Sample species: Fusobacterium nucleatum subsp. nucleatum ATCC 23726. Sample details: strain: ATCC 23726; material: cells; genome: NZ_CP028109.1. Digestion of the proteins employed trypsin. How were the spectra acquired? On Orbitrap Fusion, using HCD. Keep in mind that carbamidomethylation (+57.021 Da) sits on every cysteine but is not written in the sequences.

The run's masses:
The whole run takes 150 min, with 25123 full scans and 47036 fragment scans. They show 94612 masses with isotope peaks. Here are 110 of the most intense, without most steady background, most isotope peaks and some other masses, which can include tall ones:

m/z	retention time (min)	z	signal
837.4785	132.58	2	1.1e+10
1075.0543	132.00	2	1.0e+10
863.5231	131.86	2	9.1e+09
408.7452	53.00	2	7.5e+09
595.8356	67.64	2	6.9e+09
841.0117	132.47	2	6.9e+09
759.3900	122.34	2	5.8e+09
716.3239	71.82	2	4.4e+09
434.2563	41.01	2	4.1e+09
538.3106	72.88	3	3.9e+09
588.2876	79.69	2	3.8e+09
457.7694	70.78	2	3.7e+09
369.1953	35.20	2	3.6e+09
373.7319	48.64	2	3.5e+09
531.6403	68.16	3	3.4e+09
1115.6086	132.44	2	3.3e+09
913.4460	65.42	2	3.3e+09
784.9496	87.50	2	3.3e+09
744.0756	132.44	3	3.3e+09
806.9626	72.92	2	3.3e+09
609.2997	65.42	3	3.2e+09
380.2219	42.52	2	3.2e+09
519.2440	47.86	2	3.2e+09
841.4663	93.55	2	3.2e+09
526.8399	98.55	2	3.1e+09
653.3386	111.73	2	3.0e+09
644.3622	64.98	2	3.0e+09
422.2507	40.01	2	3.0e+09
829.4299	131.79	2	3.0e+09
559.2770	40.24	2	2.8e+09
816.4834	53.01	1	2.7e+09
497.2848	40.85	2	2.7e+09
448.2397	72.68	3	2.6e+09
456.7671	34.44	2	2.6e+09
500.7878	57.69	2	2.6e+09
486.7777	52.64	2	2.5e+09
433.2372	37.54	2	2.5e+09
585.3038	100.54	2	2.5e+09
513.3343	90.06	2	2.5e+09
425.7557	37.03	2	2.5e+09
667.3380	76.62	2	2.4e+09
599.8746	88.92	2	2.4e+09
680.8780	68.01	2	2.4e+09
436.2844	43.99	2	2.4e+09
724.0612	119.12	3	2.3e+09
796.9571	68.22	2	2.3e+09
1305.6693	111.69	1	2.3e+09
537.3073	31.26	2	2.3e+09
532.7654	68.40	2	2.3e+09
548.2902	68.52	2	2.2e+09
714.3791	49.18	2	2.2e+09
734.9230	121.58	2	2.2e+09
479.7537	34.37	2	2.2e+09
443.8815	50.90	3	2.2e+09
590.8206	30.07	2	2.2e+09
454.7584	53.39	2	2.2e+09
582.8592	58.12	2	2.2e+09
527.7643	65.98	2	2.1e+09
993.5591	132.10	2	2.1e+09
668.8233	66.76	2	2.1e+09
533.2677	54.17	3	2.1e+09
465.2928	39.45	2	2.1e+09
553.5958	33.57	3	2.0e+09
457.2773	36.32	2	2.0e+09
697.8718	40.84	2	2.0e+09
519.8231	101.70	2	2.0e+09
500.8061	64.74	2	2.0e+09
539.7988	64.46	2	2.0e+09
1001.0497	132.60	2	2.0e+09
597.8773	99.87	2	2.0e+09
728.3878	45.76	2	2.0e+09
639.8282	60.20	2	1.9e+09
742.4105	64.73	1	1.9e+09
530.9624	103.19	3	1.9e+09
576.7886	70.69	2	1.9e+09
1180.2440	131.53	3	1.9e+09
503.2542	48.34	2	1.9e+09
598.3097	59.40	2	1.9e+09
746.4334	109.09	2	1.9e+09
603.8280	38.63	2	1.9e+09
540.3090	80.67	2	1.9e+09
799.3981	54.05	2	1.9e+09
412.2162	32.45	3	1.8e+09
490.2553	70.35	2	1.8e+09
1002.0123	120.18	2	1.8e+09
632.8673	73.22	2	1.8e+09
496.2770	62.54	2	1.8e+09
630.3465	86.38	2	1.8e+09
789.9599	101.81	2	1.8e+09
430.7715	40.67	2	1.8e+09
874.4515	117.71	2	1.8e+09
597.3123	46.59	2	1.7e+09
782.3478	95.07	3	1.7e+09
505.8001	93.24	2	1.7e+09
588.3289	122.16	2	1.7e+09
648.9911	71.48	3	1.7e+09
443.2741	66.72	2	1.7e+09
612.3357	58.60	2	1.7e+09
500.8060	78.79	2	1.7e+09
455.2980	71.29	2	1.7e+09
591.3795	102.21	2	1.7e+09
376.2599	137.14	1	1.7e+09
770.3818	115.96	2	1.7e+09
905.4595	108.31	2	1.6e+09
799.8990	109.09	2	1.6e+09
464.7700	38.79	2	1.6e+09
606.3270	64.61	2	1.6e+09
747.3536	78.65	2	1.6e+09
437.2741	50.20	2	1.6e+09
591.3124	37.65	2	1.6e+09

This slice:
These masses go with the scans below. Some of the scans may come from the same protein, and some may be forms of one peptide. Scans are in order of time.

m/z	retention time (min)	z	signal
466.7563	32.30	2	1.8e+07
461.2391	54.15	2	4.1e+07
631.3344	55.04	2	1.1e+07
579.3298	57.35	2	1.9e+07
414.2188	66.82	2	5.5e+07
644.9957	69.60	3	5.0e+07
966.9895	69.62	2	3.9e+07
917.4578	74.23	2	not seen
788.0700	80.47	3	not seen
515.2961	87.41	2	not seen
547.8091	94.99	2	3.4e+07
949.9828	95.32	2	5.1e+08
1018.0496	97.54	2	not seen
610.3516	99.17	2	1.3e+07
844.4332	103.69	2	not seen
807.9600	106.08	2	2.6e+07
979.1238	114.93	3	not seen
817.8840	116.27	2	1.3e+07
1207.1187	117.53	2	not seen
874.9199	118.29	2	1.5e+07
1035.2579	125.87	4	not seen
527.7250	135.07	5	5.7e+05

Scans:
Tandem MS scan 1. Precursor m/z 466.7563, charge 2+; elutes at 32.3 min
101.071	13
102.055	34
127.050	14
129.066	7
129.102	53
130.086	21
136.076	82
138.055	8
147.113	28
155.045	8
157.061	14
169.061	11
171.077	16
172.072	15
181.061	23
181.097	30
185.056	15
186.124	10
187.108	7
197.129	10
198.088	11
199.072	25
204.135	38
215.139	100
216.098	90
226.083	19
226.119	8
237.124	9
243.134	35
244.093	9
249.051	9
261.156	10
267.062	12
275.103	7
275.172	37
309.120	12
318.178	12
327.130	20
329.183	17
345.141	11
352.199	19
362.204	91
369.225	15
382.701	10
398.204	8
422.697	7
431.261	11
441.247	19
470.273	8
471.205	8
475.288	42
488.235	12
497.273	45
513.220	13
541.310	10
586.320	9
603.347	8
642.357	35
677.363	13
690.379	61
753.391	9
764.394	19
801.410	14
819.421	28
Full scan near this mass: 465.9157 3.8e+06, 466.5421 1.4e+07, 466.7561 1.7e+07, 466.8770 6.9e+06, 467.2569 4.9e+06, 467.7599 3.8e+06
Sequences that fit:
1) IESQISAGK, almost certain, 99%
Annotated peaks:
- Imm-Q, 101.071
- Imm-E, 102.055
- y1-H2O, 129.102
- y1-NH3, 130.086
- y1, 147.113
- y2-H2O, 186.124
- y2-NH3, 187.108
- SAG-H2O internal, 198.088
- y2, 204.135
- a2, 215.139
- SAG internal, 216.098
- b2, 243.134
- y3, 275.172
- ESQ-H2O internal, 327.130
- SQI internal, 329.183
- ESQ internal, 345.141
- y4, 362.204
- y5, 475.288
- y6-NH3, 586.320
- y6, 603.347
- y7, 690.379
- y8-H2O, 801.410
- y8, 819.421
Further peaks fit a co-eluting peptide: YQTATPPR, 2+, precursor 467.24. Ions: y3 369.225, y4 470.273, y5 541.310, y6 642.357

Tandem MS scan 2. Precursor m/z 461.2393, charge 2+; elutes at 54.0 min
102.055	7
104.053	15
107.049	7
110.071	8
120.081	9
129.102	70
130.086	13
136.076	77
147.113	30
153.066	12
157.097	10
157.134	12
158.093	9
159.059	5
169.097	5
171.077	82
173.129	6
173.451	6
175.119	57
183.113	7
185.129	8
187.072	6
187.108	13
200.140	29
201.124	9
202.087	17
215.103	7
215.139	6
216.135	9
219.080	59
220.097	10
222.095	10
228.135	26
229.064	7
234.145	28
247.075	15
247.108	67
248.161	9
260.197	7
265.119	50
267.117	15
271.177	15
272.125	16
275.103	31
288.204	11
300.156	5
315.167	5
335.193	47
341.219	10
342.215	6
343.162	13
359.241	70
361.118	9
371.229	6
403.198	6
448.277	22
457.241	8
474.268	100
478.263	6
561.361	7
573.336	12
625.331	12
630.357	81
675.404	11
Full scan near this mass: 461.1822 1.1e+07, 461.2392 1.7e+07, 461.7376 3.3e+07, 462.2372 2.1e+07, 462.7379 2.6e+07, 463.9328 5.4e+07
Sequences that fit:
1) DMNIITSK, almost certain, 99%
Annotated peaks:
- Imm-M, 104.053
- y1-H2O, 129.102
- y1-NH3, 130.086
- y1, 147.113
- y2-H2O, 216.135
- a2, 219.080
- b2-H2O, 229.064
- y2, 234.145
- b2, 247.075
- y3, 335.193
- b3, 361.118
- y4, 448.277
- y5, 561.361
- y6, 675.404
Further peaks fit a co-eluting peptide: EYGVDAIR, 2+, precursor 461.74. Ions: y1 175.119, y2 288.204, y3 359.241, y4 474.268, y5 573.336, y6 630.357

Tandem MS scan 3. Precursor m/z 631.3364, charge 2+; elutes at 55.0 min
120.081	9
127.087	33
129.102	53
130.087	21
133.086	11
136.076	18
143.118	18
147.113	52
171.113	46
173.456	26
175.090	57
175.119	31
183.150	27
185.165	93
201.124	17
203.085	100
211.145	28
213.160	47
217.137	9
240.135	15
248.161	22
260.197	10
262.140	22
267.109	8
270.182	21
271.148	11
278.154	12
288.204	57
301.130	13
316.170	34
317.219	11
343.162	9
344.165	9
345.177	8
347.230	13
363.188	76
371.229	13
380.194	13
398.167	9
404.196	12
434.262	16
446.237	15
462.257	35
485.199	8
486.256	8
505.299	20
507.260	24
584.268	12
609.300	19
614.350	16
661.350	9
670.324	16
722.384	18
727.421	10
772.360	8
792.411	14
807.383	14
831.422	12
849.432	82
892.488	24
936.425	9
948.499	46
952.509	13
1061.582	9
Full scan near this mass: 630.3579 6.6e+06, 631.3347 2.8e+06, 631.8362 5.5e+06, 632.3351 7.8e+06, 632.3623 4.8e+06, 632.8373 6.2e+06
Sequences that fit:
1) VILEHYTQMK, almost certain, 99%
Annotated peaks:
- y1-H2O, 129.102
- y1-NH3, 130.087
- Imm-Y, 136.076
- y1, 147.113
- a2, 185.165
- b2, 213.160
- y2, 278.154
- LEH internal, 380.194
- y6++, 404.196
- y4, 507.260
- y5, 670.324
- y6, 807.383
- y7, 936.425

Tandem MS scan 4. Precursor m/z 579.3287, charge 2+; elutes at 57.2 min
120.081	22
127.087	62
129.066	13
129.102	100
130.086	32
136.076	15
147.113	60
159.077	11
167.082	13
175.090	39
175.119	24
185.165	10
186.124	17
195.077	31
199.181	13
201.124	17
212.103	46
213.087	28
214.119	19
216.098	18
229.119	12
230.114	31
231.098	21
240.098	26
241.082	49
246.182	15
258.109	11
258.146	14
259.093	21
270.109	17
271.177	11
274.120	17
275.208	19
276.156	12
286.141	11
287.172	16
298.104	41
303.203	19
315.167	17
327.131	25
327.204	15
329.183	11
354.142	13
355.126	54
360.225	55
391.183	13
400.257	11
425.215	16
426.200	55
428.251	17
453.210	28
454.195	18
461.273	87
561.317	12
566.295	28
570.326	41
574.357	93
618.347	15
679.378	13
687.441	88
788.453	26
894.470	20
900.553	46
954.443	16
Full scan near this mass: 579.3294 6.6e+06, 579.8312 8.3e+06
Sequences that fit:
1) QEGGVILTGGVK, almost certain, 99%
Annotated peaks:
- y1-H2O, 129.102
- y1-NH3, 130.086
- y1, 147.113
- TG internal, 159.077
- GGV internal, 214.119
- TGG internal, 216.098
- a2, 230.114
- b2-H2O, 240.098
- b2-NH3, 241.082
- y2, 246.182
- b2, 258.109
- b3-NH3, 298.104
- y3, 303.203
- TGGV internal, 315.167
- GGVI internal, 327.204
- LTGG internal, 329.183
- b4-H2O, 354.142
- b4-NH3, 355.126
- y4, 360.225
- b5-H2O, 453.210
- b5-NH3, 454.195
- y5, 461.273
- b6-H2O, 566.295
- parent-H2O++, 570.326
- y6, 574.357
- b7-H2O, 679.378
- y7, 687.441
- b10-H2O, 894.470
- y10, 900.553

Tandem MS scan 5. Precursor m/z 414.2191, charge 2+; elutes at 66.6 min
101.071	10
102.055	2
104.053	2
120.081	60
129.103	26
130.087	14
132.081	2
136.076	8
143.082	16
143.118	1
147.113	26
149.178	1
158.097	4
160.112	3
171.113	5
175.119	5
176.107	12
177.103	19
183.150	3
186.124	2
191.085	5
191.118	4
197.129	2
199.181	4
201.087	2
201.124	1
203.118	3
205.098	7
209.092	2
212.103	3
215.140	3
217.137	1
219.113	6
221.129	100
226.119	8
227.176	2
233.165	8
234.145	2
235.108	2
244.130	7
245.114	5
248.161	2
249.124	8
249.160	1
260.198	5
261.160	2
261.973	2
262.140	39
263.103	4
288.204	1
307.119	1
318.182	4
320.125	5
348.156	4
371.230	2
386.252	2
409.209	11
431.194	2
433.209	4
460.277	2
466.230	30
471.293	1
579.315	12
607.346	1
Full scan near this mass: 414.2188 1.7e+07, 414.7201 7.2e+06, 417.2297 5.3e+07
Sequences that fit:
1) TFIGFDK, almost certain, 99%
Annotated peaks:
- Imm-F, 120.081
- y1-H2O, 129.103
- y1-NH3, 130.087
- IG-CO internal, 143.118
- y1, 147.113
- IG internal, 171.113
- GF-CO internal, 177.103
- GF internal, 205.098
- a2, 221.129
- FI-CO internal, 233.165
- FD-CO internal, 235.108
- y2-H2O, 244.130
- y2-NH3, 245.114
- b2, 249.124
- FI internal, 261.160
- y2, 262.140
- FD internal, 263.103
- FIG internal, 318.182
- GFD internal, 320.125
- y3, 409.209
- IGFD internal, 433.209
- y4, 466.230
- y5, 579.315

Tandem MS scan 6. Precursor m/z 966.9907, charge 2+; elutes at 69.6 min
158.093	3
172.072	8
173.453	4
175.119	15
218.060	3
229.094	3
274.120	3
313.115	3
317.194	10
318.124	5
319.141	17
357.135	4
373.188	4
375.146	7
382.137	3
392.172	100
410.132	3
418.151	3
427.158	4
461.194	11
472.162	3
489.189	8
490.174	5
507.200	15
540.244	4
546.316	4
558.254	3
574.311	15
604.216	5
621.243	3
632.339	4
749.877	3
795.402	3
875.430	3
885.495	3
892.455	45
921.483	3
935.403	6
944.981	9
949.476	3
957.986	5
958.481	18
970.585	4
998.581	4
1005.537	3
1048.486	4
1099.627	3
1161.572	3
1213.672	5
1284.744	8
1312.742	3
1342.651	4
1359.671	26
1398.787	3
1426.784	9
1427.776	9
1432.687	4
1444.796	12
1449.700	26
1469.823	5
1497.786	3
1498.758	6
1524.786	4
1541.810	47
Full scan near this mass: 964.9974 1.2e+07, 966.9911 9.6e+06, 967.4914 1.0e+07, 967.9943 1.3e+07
Sequences that fit:
1) GNFVRPTLITNVNN[Deamidated]GCR, almost certain, 99%
Annotated peaks:
- y1-NH3, 158.093
- b2, 172.072
- y1, 175.119
- GC internal, 218.060
- y2-NH3, 318.124
- b3, 319.141
- y3-NH3, 375.146
- y3, 392.172
- y4-H2O, 489.189
- y4-NH3, 490.174
- y4, 507.200
- a5, 546.316
- b5, 574.311
- y5-NH3, 604.216
- y5, 621.243
- y13-NH3++, 749.877
- b8, 885.495
- y8, 935.403
- parent-H2O++, 957.986
- parent-NH3++, 958.481
- a9, 970.585
- b9, 998.581
- y9, 1048.486
- b10, 1099.627
- y10, 1161.572
- b11, 1213.672
- a12, 1284.744
- b12, 1312.742
- y12-NH3, 1342.651
- y12, 1359.671
- a13, 1398.787
- b13, 1426.784
- b13 iso1, 1427.776
- y13-NH3, 1498.758
- b14-NH3, 1524.786
- b14, 1541.810

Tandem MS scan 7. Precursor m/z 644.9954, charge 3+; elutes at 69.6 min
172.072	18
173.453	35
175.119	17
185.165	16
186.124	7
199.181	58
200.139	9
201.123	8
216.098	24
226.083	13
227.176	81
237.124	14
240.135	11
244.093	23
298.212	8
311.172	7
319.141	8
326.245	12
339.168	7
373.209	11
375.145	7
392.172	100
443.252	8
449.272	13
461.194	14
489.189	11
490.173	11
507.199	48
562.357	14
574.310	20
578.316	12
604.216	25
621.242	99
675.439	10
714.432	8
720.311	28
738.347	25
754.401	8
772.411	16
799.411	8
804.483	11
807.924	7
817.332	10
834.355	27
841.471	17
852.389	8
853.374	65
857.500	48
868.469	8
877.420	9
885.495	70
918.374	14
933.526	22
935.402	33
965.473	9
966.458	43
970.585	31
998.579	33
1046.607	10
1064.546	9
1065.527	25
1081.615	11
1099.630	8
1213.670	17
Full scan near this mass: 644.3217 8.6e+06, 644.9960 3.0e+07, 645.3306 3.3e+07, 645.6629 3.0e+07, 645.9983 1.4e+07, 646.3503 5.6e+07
The same neutral mass as scan 6, in a different charge state and at about the same time. Shared peaks include that scan's b9, b10, b11, y1, y3, y4, y5 and y8.
Sequences that fit:
1) GNFVRPTLITNVNN[Deamidated]GCR, almost certain, 99%
Annotated peaks:
- b2, 172.072
- y1, 175.119
- LI-CO internal, 199.181
- TN internal, 216.098
- LI internal, 227.176
- b3, 319.141
- y3-NH3, 375.145
- y3, 392.172
- b8++, 443.252
- y4-H2O, 489.189
- y4-NH3, 490.173
- y4, 507.199
- b5, 574.310
- y5-NH3, 604.216
- y5, 621.242
- y6, 720.311
- b7-H2O, 754.401
- b7, 772.411
- y14-NH3++, 799.411
- y14++, 807.924
- y7-NH3, 817.332
- y7, 834.355
- a8, 857.500
- b8-NH3, 868.469
- b8, 885.495
- y8-NH3, 918.374
- y8, 935.402
- a9, 970.585
- b9, 998.579
- b10-H2O, 1081.615
- b10, 1099.630
- b11, 1213.670

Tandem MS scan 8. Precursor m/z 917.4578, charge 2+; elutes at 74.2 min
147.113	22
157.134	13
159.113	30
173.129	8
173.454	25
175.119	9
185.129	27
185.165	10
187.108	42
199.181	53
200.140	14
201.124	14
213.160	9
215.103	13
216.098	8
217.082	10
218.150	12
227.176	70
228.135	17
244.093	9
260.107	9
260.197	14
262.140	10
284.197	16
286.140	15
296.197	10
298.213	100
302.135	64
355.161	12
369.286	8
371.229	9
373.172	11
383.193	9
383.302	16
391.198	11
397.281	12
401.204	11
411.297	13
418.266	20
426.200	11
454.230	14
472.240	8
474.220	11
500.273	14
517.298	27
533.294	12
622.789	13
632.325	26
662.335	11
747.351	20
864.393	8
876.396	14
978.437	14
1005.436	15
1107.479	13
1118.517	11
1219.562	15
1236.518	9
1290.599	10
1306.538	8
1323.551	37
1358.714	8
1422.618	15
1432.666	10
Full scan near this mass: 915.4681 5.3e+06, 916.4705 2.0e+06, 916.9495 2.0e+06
Sequences that fit:
1) IIALVSEENSDEDSIAK as its M+1 isotope, almost certain, 99%
Annotated peaks:
- y1, 147.113
- a2, 199.181
- y2-H2O, 200.140
- y2-NH3, 201.124
- y2, 218.150
- b2, 227.176
- ALV internal, 284.197
- b3, 298.213
- ALVS internal, 371.229
- a4, 383.302
- IALV internal, 397.281
- b4, 411.297
- y4, 418.266
- y5, 533.294
- y6, 662.335
- y8, 864.393
- y9, 978.437
- y10, 1107.479
- y11, 1236.518
- y12-NH3, 1306.538
- y12, 1323.551
- y13, 1422.618

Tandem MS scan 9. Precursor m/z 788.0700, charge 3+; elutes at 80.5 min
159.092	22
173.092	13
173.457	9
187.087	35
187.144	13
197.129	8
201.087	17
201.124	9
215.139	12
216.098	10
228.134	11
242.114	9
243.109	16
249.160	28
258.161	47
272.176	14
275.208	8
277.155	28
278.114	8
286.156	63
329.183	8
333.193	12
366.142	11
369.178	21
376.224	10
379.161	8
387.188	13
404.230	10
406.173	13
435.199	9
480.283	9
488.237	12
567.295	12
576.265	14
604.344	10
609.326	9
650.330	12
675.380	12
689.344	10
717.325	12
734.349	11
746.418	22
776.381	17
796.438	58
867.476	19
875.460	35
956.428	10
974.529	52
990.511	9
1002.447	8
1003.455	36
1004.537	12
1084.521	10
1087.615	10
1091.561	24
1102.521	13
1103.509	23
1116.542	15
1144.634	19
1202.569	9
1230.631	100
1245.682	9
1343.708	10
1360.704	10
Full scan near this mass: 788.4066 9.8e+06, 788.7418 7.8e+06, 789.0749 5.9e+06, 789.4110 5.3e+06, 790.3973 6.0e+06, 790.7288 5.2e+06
Sequences that fit:
1) VWINTYNQIPEHAPFGGYKK, highly likely, 90%
Annotated peaks:
- Imm-W, 159.092
- a2, 258.161
- y2, 275.208
- GGY internal, 278.114
- b2, 286.156
- INT internal, 329.183
- NTY internal, 379.161
- YNQ internal, 406.173
- PEHA internal, 435.199
- y10++, 567.295
- PFGGYK internal, 650.330
- y7, 796.438
- y8, 867.476
- y9, 1004.537
- y10-NH3, 1116.542
- y11, 1230.631
- y12, 1343.708

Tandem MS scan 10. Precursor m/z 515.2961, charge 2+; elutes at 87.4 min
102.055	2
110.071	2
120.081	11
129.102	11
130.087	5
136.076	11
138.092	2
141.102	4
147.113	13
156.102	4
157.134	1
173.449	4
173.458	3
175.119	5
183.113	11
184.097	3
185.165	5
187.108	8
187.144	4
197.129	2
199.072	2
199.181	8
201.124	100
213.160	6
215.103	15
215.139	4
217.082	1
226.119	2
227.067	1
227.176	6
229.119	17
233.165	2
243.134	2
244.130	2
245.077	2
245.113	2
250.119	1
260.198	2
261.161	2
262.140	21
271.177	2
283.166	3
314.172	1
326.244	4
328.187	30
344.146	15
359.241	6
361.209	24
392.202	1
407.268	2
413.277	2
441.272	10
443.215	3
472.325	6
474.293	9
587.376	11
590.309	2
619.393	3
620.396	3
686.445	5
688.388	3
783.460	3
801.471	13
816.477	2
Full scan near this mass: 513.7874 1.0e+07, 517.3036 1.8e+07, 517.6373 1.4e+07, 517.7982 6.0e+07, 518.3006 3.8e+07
Sequences that fit:
1) DLDVLIVDK, almost certain, 99%
Annotated peaks:
- y1-H2O, 129.102
- y1-NH3, 130.087
- y1, 147.113
- VL-CO internal, 185.165
- DV-CO internal, 187.108
- LI-CO internal, 199.181
- a2, 201.124
- VL internal, 213.160
- DV internal, 215.103
- LI internal, 227.176
- b2, 229.119
- y2-H2O, 244.130
- y2-NH3, 245.113
- y2, 262.140
- VLI internal, 326.244
- LDV internal, 328.187
- b3, 344.146
- y3, 361.209
- LDVL internal, 441.272
- b4, 443.215
- y4, 474.293
- y5, 587.376
- y6, 686.445
- y7-H2O, 783.460
- y7, 801.471

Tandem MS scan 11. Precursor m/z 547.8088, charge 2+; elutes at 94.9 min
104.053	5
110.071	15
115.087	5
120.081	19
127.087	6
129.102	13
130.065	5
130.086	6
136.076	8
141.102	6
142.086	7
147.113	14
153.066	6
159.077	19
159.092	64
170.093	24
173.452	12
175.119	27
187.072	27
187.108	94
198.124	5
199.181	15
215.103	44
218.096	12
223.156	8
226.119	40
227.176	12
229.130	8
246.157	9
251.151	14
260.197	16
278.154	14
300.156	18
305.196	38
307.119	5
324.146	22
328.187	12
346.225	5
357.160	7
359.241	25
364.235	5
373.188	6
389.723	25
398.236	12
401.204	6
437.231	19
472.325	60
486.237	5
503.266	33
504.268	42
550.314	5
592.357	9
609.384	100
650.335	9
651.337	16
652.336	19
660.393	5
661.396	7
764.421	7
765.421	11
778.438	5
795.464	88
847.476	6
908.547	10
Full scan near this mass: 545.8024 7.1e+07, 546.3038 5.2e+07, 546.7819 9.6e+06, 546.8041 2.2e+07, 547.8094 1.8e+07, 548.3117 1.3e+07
Sequences that fit:
1) DAIWHLLAR, almost certain, 99%
Annotated peaks:
- Imm-H, 110.071
- a2, 159.077
- Imm-W, 159.092
- y1, 175.119
- b2, 187.072
- LL-CO internal, 199.181
- HL-CO internal, 223.156
- LL internal, 227.176
- y2-NH3, 229.130
- y2, 246.157
- HL internal, 251.151
- b3, 300.156
- y5++, 305.196
- WH internal, 324.146
- y3, 359.241
- HLL internal, 364.235
- y6-NH3++, 389.723
- y6++, 398.236
- IWH internal, 437.231
- y4, 472.325
- b4, 486.237
- IWHL internal, 550.314
- y5-NH3, 592.357
- y5, 609.384
- y6-NH3, 778.438
- y6, 795.464
- y7, 908.547

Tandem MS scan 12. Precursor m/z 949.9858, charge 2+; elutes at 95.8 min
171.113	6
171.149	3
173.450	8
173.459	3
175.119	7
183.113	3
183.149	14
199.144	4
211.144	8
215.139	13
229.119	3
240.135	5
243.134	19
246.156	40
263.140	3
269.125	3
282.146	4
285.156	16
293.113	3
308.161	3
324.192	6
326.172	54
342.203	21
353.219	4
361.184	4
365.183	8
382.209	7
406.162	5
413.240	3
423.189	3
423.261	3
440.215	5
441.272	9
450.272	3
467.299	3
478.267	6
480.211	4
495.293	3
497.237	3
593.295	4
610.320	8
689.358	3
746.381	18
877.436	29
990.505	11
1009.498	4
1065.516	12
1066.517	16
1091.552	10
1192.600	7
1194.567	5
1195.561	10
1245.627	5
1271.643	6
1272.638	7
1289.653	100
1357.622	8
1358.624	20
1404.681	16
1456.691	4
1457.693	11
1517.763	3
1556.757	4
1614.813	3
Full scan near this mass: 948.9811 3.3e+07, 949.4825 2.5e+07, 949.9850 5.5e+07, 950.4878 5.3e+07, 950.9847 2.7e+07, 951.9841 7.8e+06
Sequences that fit:
1) IGNPLDPTTIMGSQIDAR, almost certain, 99%
Annotated peaks:
- b2, 171.113
- y1, 175.119
- PL-CO internal, 183.149
- PL internal, 211.144
- TI internal, 215.139
- LD internal, 229.119
- y2, 246.156
- GNP internal, 269.125
- b3, 285.156
- PLD internal, 326.172
- y3, 361.184
- b4-NH3, 365.183
- b4, 382.209
- PTTI internal, 413.240
- NPLD internal, 440.215
- a5, 467.299
- b5-NH3, 478.267
- b5, 495.293
- b6-NH3, 593.295
- b6, 610.320
- y6, 689.358
- y7, 746.381
- y9, 990.505
- y10, 1091.552
- y11, 1192.600
- y12-H2O, 1271.643
- y12-NH3, 1272.638
- y12, 1289.653
- y13, 1404.681
- y14, 1517.763
- y15, 1614.813

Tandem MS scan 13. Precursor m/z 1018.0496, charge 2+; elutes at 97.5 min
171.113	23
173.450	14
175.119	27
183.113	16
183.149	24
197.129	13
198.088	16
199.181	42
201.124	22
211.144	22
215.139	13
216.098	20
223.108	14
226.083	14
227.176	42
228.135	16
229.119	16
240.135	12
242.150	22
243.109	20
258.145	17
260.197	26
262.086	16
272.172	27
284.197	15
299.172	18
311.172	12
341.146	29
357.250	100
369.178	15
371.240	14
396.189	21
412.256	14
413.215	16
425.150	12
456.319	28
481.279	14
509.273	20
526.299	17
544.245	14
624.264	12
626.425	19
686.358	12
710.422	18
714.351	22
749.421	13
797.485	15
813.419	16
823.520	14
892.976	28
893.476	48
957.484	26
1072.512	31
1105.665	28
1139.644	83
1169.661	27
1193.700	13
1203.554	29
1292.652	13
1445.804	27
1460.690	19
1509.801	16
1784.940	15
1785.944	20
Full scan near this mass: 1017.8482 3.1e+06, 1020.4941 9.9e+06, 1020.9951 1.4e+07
Sequences that fit:
1) IGLQNPENPADM[Oxidation]IGIVPLK, about even, 60%
2) IGLQNPENPSDMIGIVPLK, less likely, 35%
The fragments do not clearly separate these candidates.
Annotated peaks (first sequence):
- b2, 171.113
- y2, 260.197
- b3, 284.197
- GLQ internal, 299.172
- NPE internal, 341.146
- y3, 357.250
- b4, 412.256
- GLQN internal, 413.215
- y4, 456.319
- b5-NH3, 509.273
- b5, 526.299
- PADM[Oxidation]I internal, 544.245
- PENPAD internal, 624.264
- y6, 626.425
- y11-CH4SO, 1105.665
- y11, 1169.661
- y14-CH4SO, 1445.804
- y14, 1509.801

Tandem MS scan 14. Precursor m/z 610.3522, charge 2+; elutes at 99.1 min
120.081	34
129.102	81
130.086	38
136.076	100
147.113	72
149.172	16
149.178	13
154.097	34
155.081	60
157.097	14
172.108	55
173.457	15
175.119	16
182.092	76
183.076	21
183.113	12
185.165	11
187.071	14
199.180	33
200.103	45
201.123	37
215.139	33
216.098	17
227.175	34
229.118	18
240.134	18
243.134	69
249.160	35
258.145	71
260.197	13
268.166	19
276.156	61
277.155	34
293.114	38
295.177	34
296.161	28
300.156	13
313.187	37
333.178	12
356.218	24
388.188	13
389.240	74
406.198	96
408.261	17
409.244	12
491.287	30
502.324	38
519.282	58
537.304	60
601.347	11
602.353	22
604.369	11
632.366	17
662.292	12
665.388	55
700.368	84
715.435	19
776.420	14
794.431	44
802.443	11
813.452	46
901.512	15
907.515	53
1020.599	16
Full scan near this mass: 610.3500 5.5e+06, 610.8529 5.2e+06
Sequences that fit:
1) QAILEYIIEK, almost certain, 99%
Annotated peaks:
- y1-H2O, 129.102
- y1-NH3, 130.086
- Imm-Y, 136.076
- y1, 147.113
- a2, 172.108
- b2-H2O, 182.092
- b2-NH3, 183.076
- IL-CO internal, 199.180
- b2, 200.103
- LE-CO internal, 215.139
- IL internal, 227.175
- LE internal, 243.134
- YI-CO internal, 249.160
- y2-H2O, 258.145
- y2, 276.156
- YI internal, 277.155
- EY internal, 293.114
- b3-H2O, 295.177
- b3-NH3, 296.161
- b3, 313.187
- ILE internal, 356.218
- LEY-H2O internal, 388.188
- y3, 389.240
- LEY internal, 406.198
- b4-H2O, 408.261
- b4-NH3, 409.244
- y4, 502.324
- ILEY internal, 519.282
- b5-H2O, 537.304
- parent-H2O++, 601.347
- y5, 665.388
- b6-H2O, 700.368
- y6-H2O, 776.420
- y6, 794.431
- b7-H2O, 813.452
- y7, 907.515
- y8, 1020.599

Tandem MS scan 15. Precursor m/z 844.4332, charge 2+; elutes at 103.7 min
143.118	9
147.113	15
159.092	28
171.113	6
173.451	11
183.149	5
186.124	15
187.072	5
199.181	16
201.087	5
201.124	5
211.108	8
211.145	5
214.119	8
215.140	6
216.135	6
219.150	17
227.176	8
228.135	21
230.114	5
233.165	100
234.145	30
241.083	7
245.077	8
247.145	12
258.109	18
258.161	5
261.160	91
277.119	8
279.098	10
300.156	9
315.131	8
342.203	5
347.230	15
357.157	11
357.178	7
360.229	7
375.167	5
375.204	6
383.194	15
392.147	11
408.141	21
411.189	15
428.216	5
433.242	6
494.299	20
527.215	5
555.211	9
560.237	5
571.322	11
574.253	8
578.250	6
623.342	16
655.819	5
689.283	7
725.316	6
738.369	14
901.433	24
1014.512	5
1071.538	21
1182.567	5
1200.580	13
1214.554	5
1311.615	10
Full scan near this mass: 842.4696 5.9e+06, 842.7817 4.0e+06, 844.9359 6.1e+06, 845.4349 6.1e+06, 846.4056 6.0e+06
Sequences that fit:
1) IFVQEGIYDEFISK, almost certain, 99%
Annotated peaks:
- GI-CO internal, 143.118
- y1, 147.113
- GI internal, 171.113
- EG internal, 187.072
- IS internal, 201.124
- y2-H2O, 216.135
- FV-CO internal, 219.150
- VQ internal, 228.135
- QE-CO internal, 230.114
- a2, 233.165
- y2, 234.145
- DE internal, 245.077
- FV internal, 247.145
- QE internal, 258.109
- b2, 261.160
- EF internal, 277.119
- YD internal, 279.098
- EGI internal, 300.156
- QEG internal, 315.131
- y3, 347.230
- VQE internal, 357.178
- b3, 360.229
- FVQ internal, 375.204
- DEF internal, 392.147
- YDE internal, 408.141
- QEGI internal, 428.216
- y4, 494.299
- YDEF internal, 555.211
- y5, 623.342
- y11-H2O++, 655.819
- y6, 738.369
- y7, 901.433
- y8, 1014.512
- y9, 1071.538
- y10-H2O, 1182.567
- y10, 1200.580
- y11-NH3, 1311.615

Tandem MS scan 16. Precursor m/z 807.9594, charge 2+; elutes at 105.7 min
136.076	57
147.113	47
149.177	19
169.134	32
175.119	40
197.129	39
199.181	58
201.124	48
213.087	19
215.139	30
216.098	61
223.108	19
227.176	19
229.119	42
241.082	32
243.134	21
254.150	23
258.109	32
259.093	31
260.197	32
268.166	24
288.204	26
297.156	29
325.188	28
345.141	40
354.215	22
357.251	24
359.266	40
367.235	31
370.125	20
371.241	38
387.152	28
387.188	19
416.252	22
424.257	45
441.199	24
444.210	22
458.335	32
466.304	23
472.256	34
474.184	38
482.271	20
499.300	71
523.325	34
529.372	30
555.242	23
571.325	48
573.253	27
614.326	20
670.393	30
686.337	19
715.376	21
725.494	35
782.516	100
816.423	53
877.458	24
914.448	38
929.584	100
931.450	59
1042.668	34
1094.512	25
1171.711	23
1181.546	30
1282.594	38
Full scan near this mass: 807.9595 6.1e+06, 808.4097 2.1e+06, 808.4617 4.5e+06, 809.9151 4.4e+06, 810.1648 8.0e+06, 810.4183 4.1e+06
Sequences that fit:
1) VSQEEIFGPVAVVIK, almost certain, 99%
Annotated peaks:
- y1, 147.113
- GPV internal, 254.150
- y2, 260.197
- PVA internal, 268.166
- b3-H2O, 297.156
- GPVA internal, 325.188
- SQE internal, 345.141
- y3, 359.266
- PVAV internal, 367.235
- QEE internal, 387.152
- b4, 444.210
- y4, 458.335
- PVAVV internal, 466.304
- SQEE internal, 474.184
- y5, 529.372
- b5-H2O, 555.242
- b5, 573.253
- b6, 686.337
- y7, 725.494
- y8, 782.516
- y9, 929.584
- y10, 1042.668
- y11, 1171.711
Further peaks fit a co-eluting peptide: LIDGETGIDLITSYDTTDQPVR, 3+, precursor 808.07. Ions: y1 175.119, b2 227.176, y3 371.241, y4 499.300, y5 614.326, y6 715.376, y7 816.423, b9 914.448, y8 931.450, y9 1094.512, y10 1181.546, y11 1282.594

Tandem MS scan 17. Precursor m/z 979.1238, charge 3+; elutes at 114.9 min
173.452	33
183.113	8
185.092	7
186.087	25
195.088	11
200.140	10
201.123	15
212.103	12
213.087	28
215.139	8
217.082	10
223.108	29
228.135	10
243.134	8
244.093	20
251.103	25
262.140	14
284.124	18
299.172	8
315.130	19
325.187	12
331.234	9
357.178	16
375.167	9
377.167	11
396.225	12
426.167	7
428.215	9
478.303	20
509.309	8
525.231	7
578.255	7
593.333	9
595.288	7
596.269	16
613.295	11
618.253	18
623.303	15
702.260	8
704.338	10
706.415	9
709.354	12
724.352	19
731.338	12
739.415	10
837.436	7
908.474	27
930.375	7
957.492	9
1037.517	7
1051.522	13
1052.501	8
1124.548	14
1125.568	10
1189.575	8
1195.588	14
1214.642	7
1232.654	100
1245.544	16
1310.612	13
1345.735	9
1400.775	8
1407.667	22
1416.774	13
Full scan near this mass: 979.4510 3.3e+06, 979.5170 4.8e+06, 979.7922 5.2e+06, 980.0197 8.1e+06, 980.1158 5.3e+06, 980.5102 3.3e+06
Sequences that fit:
1) SYAPYNNELLSEFPDASESDIDFAIK, highly likely, 90%
Annotated peaks:
- a2, 223.108
- b2, 251.103
- PDA internal, 284.124
- y3, 331.234
- NEL internal, 357.178
- PYN internal, 375.167
- y4, 478.303
- y5, 593.333
- PYNNE internal, 618.253
- y13++, 704.338
- y6, 706.415
- PYNNEL internal, 731.338
- y8, 908.474
- y9, 1037.517
- y10, 1124.548
- y11, 1195.588
- y12, 1310.612
- y13, 1407.667

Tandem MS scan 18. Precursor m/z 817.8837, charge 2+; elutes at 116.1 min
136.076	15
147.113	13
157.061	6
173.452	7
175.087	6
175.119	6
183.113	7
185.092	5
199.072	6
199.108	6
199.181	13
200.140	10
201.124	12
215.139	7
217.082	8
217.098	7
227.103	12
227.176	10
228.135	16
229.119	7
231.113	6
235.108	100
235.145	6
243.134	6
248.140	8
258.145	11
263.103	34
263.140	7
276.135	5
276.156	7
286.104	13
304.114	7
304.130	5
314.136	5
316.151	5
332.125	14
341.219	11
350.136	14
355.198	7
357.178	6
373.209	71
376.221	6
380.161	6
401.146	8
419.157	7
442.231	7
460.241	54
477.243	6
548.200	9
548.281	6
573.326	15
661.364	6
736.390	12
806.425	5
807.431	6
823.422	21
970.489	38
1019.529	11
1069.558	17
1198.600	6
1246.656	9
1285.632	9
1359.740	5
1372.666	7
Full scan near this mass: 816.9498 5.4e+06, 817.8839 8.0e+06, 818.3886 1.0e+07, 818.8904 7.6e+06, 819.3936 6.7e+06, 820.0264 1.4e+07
Sequences that fit:
1) DFSSEVFSYLSPEK, almost certain, 99%
Annotated peaks:
- Imm-Y, 136.076
- y1, 147.113
- LS-H2O internal, 183.113
- SP internal, 185.092
- SE-H2O internal, 199.072
- PE-CO internal, 199.108
- LS internal, 201.124
- SE internal, 217.082
- PE internal, 227.103
- EV internal, 229.119
- a2, 235.108
- y2-H2O, 258.145
- b2, 263.103
- y2, 276.156
- SSE-H2O internal, 286.104
- SSE internal, 304.114
- SPE internal, 314.136
- SEV internal, 316.151
- b3-H2O, 332.125
- b3, 350.136
- y3-H2O, 355.198
- y3, 373.209
- b4-H2O, 419.157
- y4-H2O, 442.231
- y4, 460.241
- b5-H2O, 548.200
- y5, 573.326
- y6, 736.390
- y7, 823.422
- y8, 970.489
- y9, 1069.558
- y10, 1198.600
- y11, 1285.632
- y12, 1372.666

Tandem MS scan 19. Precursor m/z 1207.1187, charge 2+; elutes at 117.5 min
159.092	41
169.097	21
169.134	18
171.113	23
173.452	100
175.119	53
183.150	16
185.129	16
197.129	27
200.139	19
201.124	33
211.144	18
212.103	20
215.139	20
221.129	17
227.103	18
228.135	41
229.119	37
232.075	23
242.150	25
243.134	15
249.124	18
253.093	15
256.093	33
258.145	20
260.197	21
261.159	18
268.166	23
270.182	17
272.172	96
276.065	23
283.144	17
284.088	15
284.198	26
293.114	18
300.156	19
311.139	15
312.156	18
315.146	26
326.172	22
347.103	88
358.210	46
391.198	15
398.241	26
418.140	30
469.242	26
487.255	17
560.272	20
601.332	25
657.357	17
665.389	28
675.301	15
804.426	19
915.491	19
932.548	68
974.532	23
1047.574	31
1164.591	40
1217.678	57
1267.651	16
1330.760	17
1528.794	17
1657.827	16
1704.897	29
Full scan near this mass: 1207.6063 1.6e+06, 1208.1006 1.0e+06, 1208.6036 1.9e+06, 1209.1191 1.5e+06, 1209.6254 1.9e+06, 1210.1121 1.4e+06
Sequences that fit: no peptide assigned

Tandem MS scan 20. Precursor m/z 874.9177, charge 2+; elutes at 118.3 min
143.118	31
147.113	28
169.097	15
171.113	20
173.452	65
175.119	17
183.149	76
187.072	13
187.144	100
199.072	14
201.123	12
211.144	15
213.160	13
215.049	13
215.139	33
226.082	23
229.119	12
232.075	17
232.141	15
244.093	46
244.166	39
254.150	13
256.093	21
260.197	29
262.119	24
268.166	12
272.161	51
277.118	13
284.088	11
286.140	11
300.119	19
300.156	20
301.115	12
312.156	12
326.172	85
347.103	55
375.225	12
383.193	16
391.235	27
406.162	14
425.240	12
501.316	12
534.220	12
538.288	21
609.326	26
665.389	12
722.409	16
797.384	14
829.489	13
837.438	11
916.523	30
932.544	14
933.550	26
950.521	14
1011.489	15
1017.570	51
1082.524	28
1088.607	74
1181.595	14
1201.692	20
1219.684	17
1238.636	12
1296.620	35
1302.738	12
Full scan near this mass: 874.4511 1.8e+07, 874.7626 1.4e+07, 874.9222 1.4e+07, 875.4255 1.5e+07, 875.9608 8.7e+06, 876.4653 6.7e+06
Sequences that fit:
1) ENPIDVADVFEEFPK, highly likely, 90%
Annotated peaks:
- y1, 147.113
- b2-H2O, 226.082
- b2, 244.093
- y2, 244.166
- y3, 391.235
- b10-H2O, 1082.524
Further peaks fit a co-eluting peptide: FGGADTLATSNTIAAAIR, 2+, precursor 875.46. Ions: y1 175.119, b3 262.119, y5 501.316, y8 829.489, y9 916.523, y10 1017.570, y11 1088.607, y12 1201.692, y13 1302.738

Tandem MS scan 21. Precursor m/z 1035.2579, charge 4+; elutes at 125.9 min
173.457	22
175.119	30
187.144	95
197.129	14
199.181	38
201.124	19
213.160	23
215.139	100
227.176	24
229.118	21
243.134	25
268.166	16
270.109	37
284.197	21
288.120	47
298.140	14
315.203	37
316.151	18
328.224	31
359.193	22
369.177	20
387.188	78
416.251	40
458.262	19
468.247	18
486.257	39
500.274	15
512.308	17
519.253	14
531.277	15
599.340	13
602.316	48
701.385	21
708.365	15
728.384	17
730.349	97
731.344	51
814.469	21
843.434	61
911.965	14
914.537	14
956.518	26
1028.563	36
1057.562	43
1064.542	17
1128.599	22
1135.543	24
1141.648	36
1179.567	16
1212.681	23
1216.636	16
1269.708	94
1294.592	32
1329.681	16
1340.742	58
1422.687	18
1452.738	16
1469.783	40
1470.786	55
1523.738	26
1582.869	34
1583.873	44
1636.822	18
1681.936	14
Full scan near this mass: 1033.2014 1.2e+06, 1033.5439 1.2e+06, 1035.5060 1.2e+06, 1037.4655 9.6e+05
Sequences that fit:
1) TLILSNDDSYIKDEMDTNFVSVLTKDDQEETAALFR as its M+1 isotope, more likely than not, 80%
Annotated peaks:
- y1, 175.119
- a2, 187.144
- b2-H2O, 197.129
- b2, 215.139
- b3, 328.224
- LTKD internal, 458.262
- IKDE internal, 486.257
- y16++, 911.965
- y9, 1064.542
- y10, 1179.567
- y11, 1294.592
- y12, 1422.687
- y13, 1523.738
- y14, 1636.822

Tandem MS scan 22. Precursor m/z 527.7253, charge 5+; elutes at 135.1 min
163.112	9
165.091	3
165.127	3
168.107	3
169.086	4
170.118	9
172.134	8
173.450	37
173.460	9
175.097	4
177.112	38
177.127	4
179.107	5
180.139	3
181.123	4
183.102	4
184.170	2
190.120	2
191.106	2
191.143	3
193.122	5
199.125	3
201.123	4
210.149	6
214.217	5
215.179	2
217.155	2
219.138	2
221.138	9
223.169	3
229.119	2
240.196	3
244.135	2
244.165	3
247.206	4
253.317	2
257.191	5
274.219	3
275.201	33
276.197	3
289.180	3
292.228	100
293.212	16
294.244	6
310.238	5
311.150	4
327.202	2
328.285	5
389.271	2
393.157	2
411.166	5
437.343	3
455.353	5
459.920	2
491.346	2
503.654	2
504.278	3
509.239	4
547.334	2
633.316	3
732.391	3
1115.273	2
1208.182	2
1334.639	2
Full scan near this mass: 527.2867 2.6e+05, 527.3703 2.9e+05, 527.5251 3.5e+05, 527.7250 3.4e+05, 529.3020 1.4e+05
Sequences that fit: unidentified

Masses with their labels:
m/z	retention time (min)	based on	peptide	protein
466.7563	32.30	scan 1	IESQISAGK	Uncharacterized protein (D5RDP1)
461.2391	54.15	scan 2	DMNIITSK	FAD:protein FMN transferase (D5RF58)
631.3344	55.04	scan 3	VILEHYTQMK	aldA
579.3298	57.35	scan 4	QEGGVILTGGVK	aldA
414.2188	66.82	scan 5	TFIGFDK	FAD:protein FMN transferase (D5RF58)
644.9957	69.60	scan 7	GNFVRPTLITNVNN[Deamidated]GCR	aldA
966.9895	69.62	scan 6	GNFVRPTLITNVNN[Deamidated]GCR	aldA
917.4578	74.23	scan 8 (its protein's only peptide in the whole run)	IIALVSEENSDEDSIAK as its M+1 isotope	YibE/F-like protein (D5RDE6) (rests on one peptide)
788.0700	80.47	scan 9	VWINTYNQIPEHAPFGGYKK	aldA
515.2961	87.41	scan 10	DLDVLIVDK	FAD:protein FMN transferase (D5RF58)
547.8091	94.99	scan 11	DAIWHLLAR	Uncharacterized protein (D5RDP1)
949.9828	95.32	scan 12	IGNPLDPTTIMGSQIDAR	aldA
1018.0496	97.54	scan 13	IGLQNPENPADM[Oxidation]IGIVPLK (uncertain)	FAD:protein FMN transferase (D5RF58), if the peptide is right
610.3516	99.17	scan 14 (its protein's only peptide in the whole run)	QAILEYIIEK	pyrB (rests on one peptide)
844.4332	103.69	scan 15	IFVQEGIYDEFISK	aldA
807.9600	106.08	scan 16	VSQEEIFGPVAVVIK	aldA
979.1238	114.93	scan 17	SYAPYNNELLSEFPDASESDIDFAIK	aldA
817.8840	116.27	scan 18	DFSSEVFSYLSPEK	mgtE
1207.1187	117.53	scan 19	unknown	-
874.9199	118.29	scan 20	ENPIDVADVFEEFPK	mgtE
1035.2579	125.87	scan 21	TLILSNDDSYIKDEMDTNFVSVLTKDDQEETAALFR as its M+1 isotope (uncertain)	mgtE, if the peptide is right
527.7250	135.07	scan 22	unknown	-

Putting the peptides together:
- Scans 1 and 11: 2 peptides of Uncharacterized protein (HMPREF0397_1326, D5RDP1). These scans cover residues 200-208 and 514-522 of its 671 residues.
- Scans 2, 5 and 10: 3 peptides of FAD:protein FMN transferase (HMPREF0397_1843, D5RF58). These scans cover residues 151-157 and 314-330 of its 339 residues. Scan 13 may belong here too.
- Scans 3, 4, 6, 7, 9, 12, 15, 16 and 17: 8 peptides of Aldehyde dehydrogenase (NAD) family protein (aldA, D5RD92). These scans cover residues 28-53, 292-305, 315-332, 346-357, 366-397, 439-458 and 468-477 of its 491 residues.
- Scans 18 and 20: 2 peptides of Magnesium transporter MgtE (mgtE, D5RBD4). These scans cover residues 29-43 and 56-69 of its 449 residues. Scan 21 may belong here too.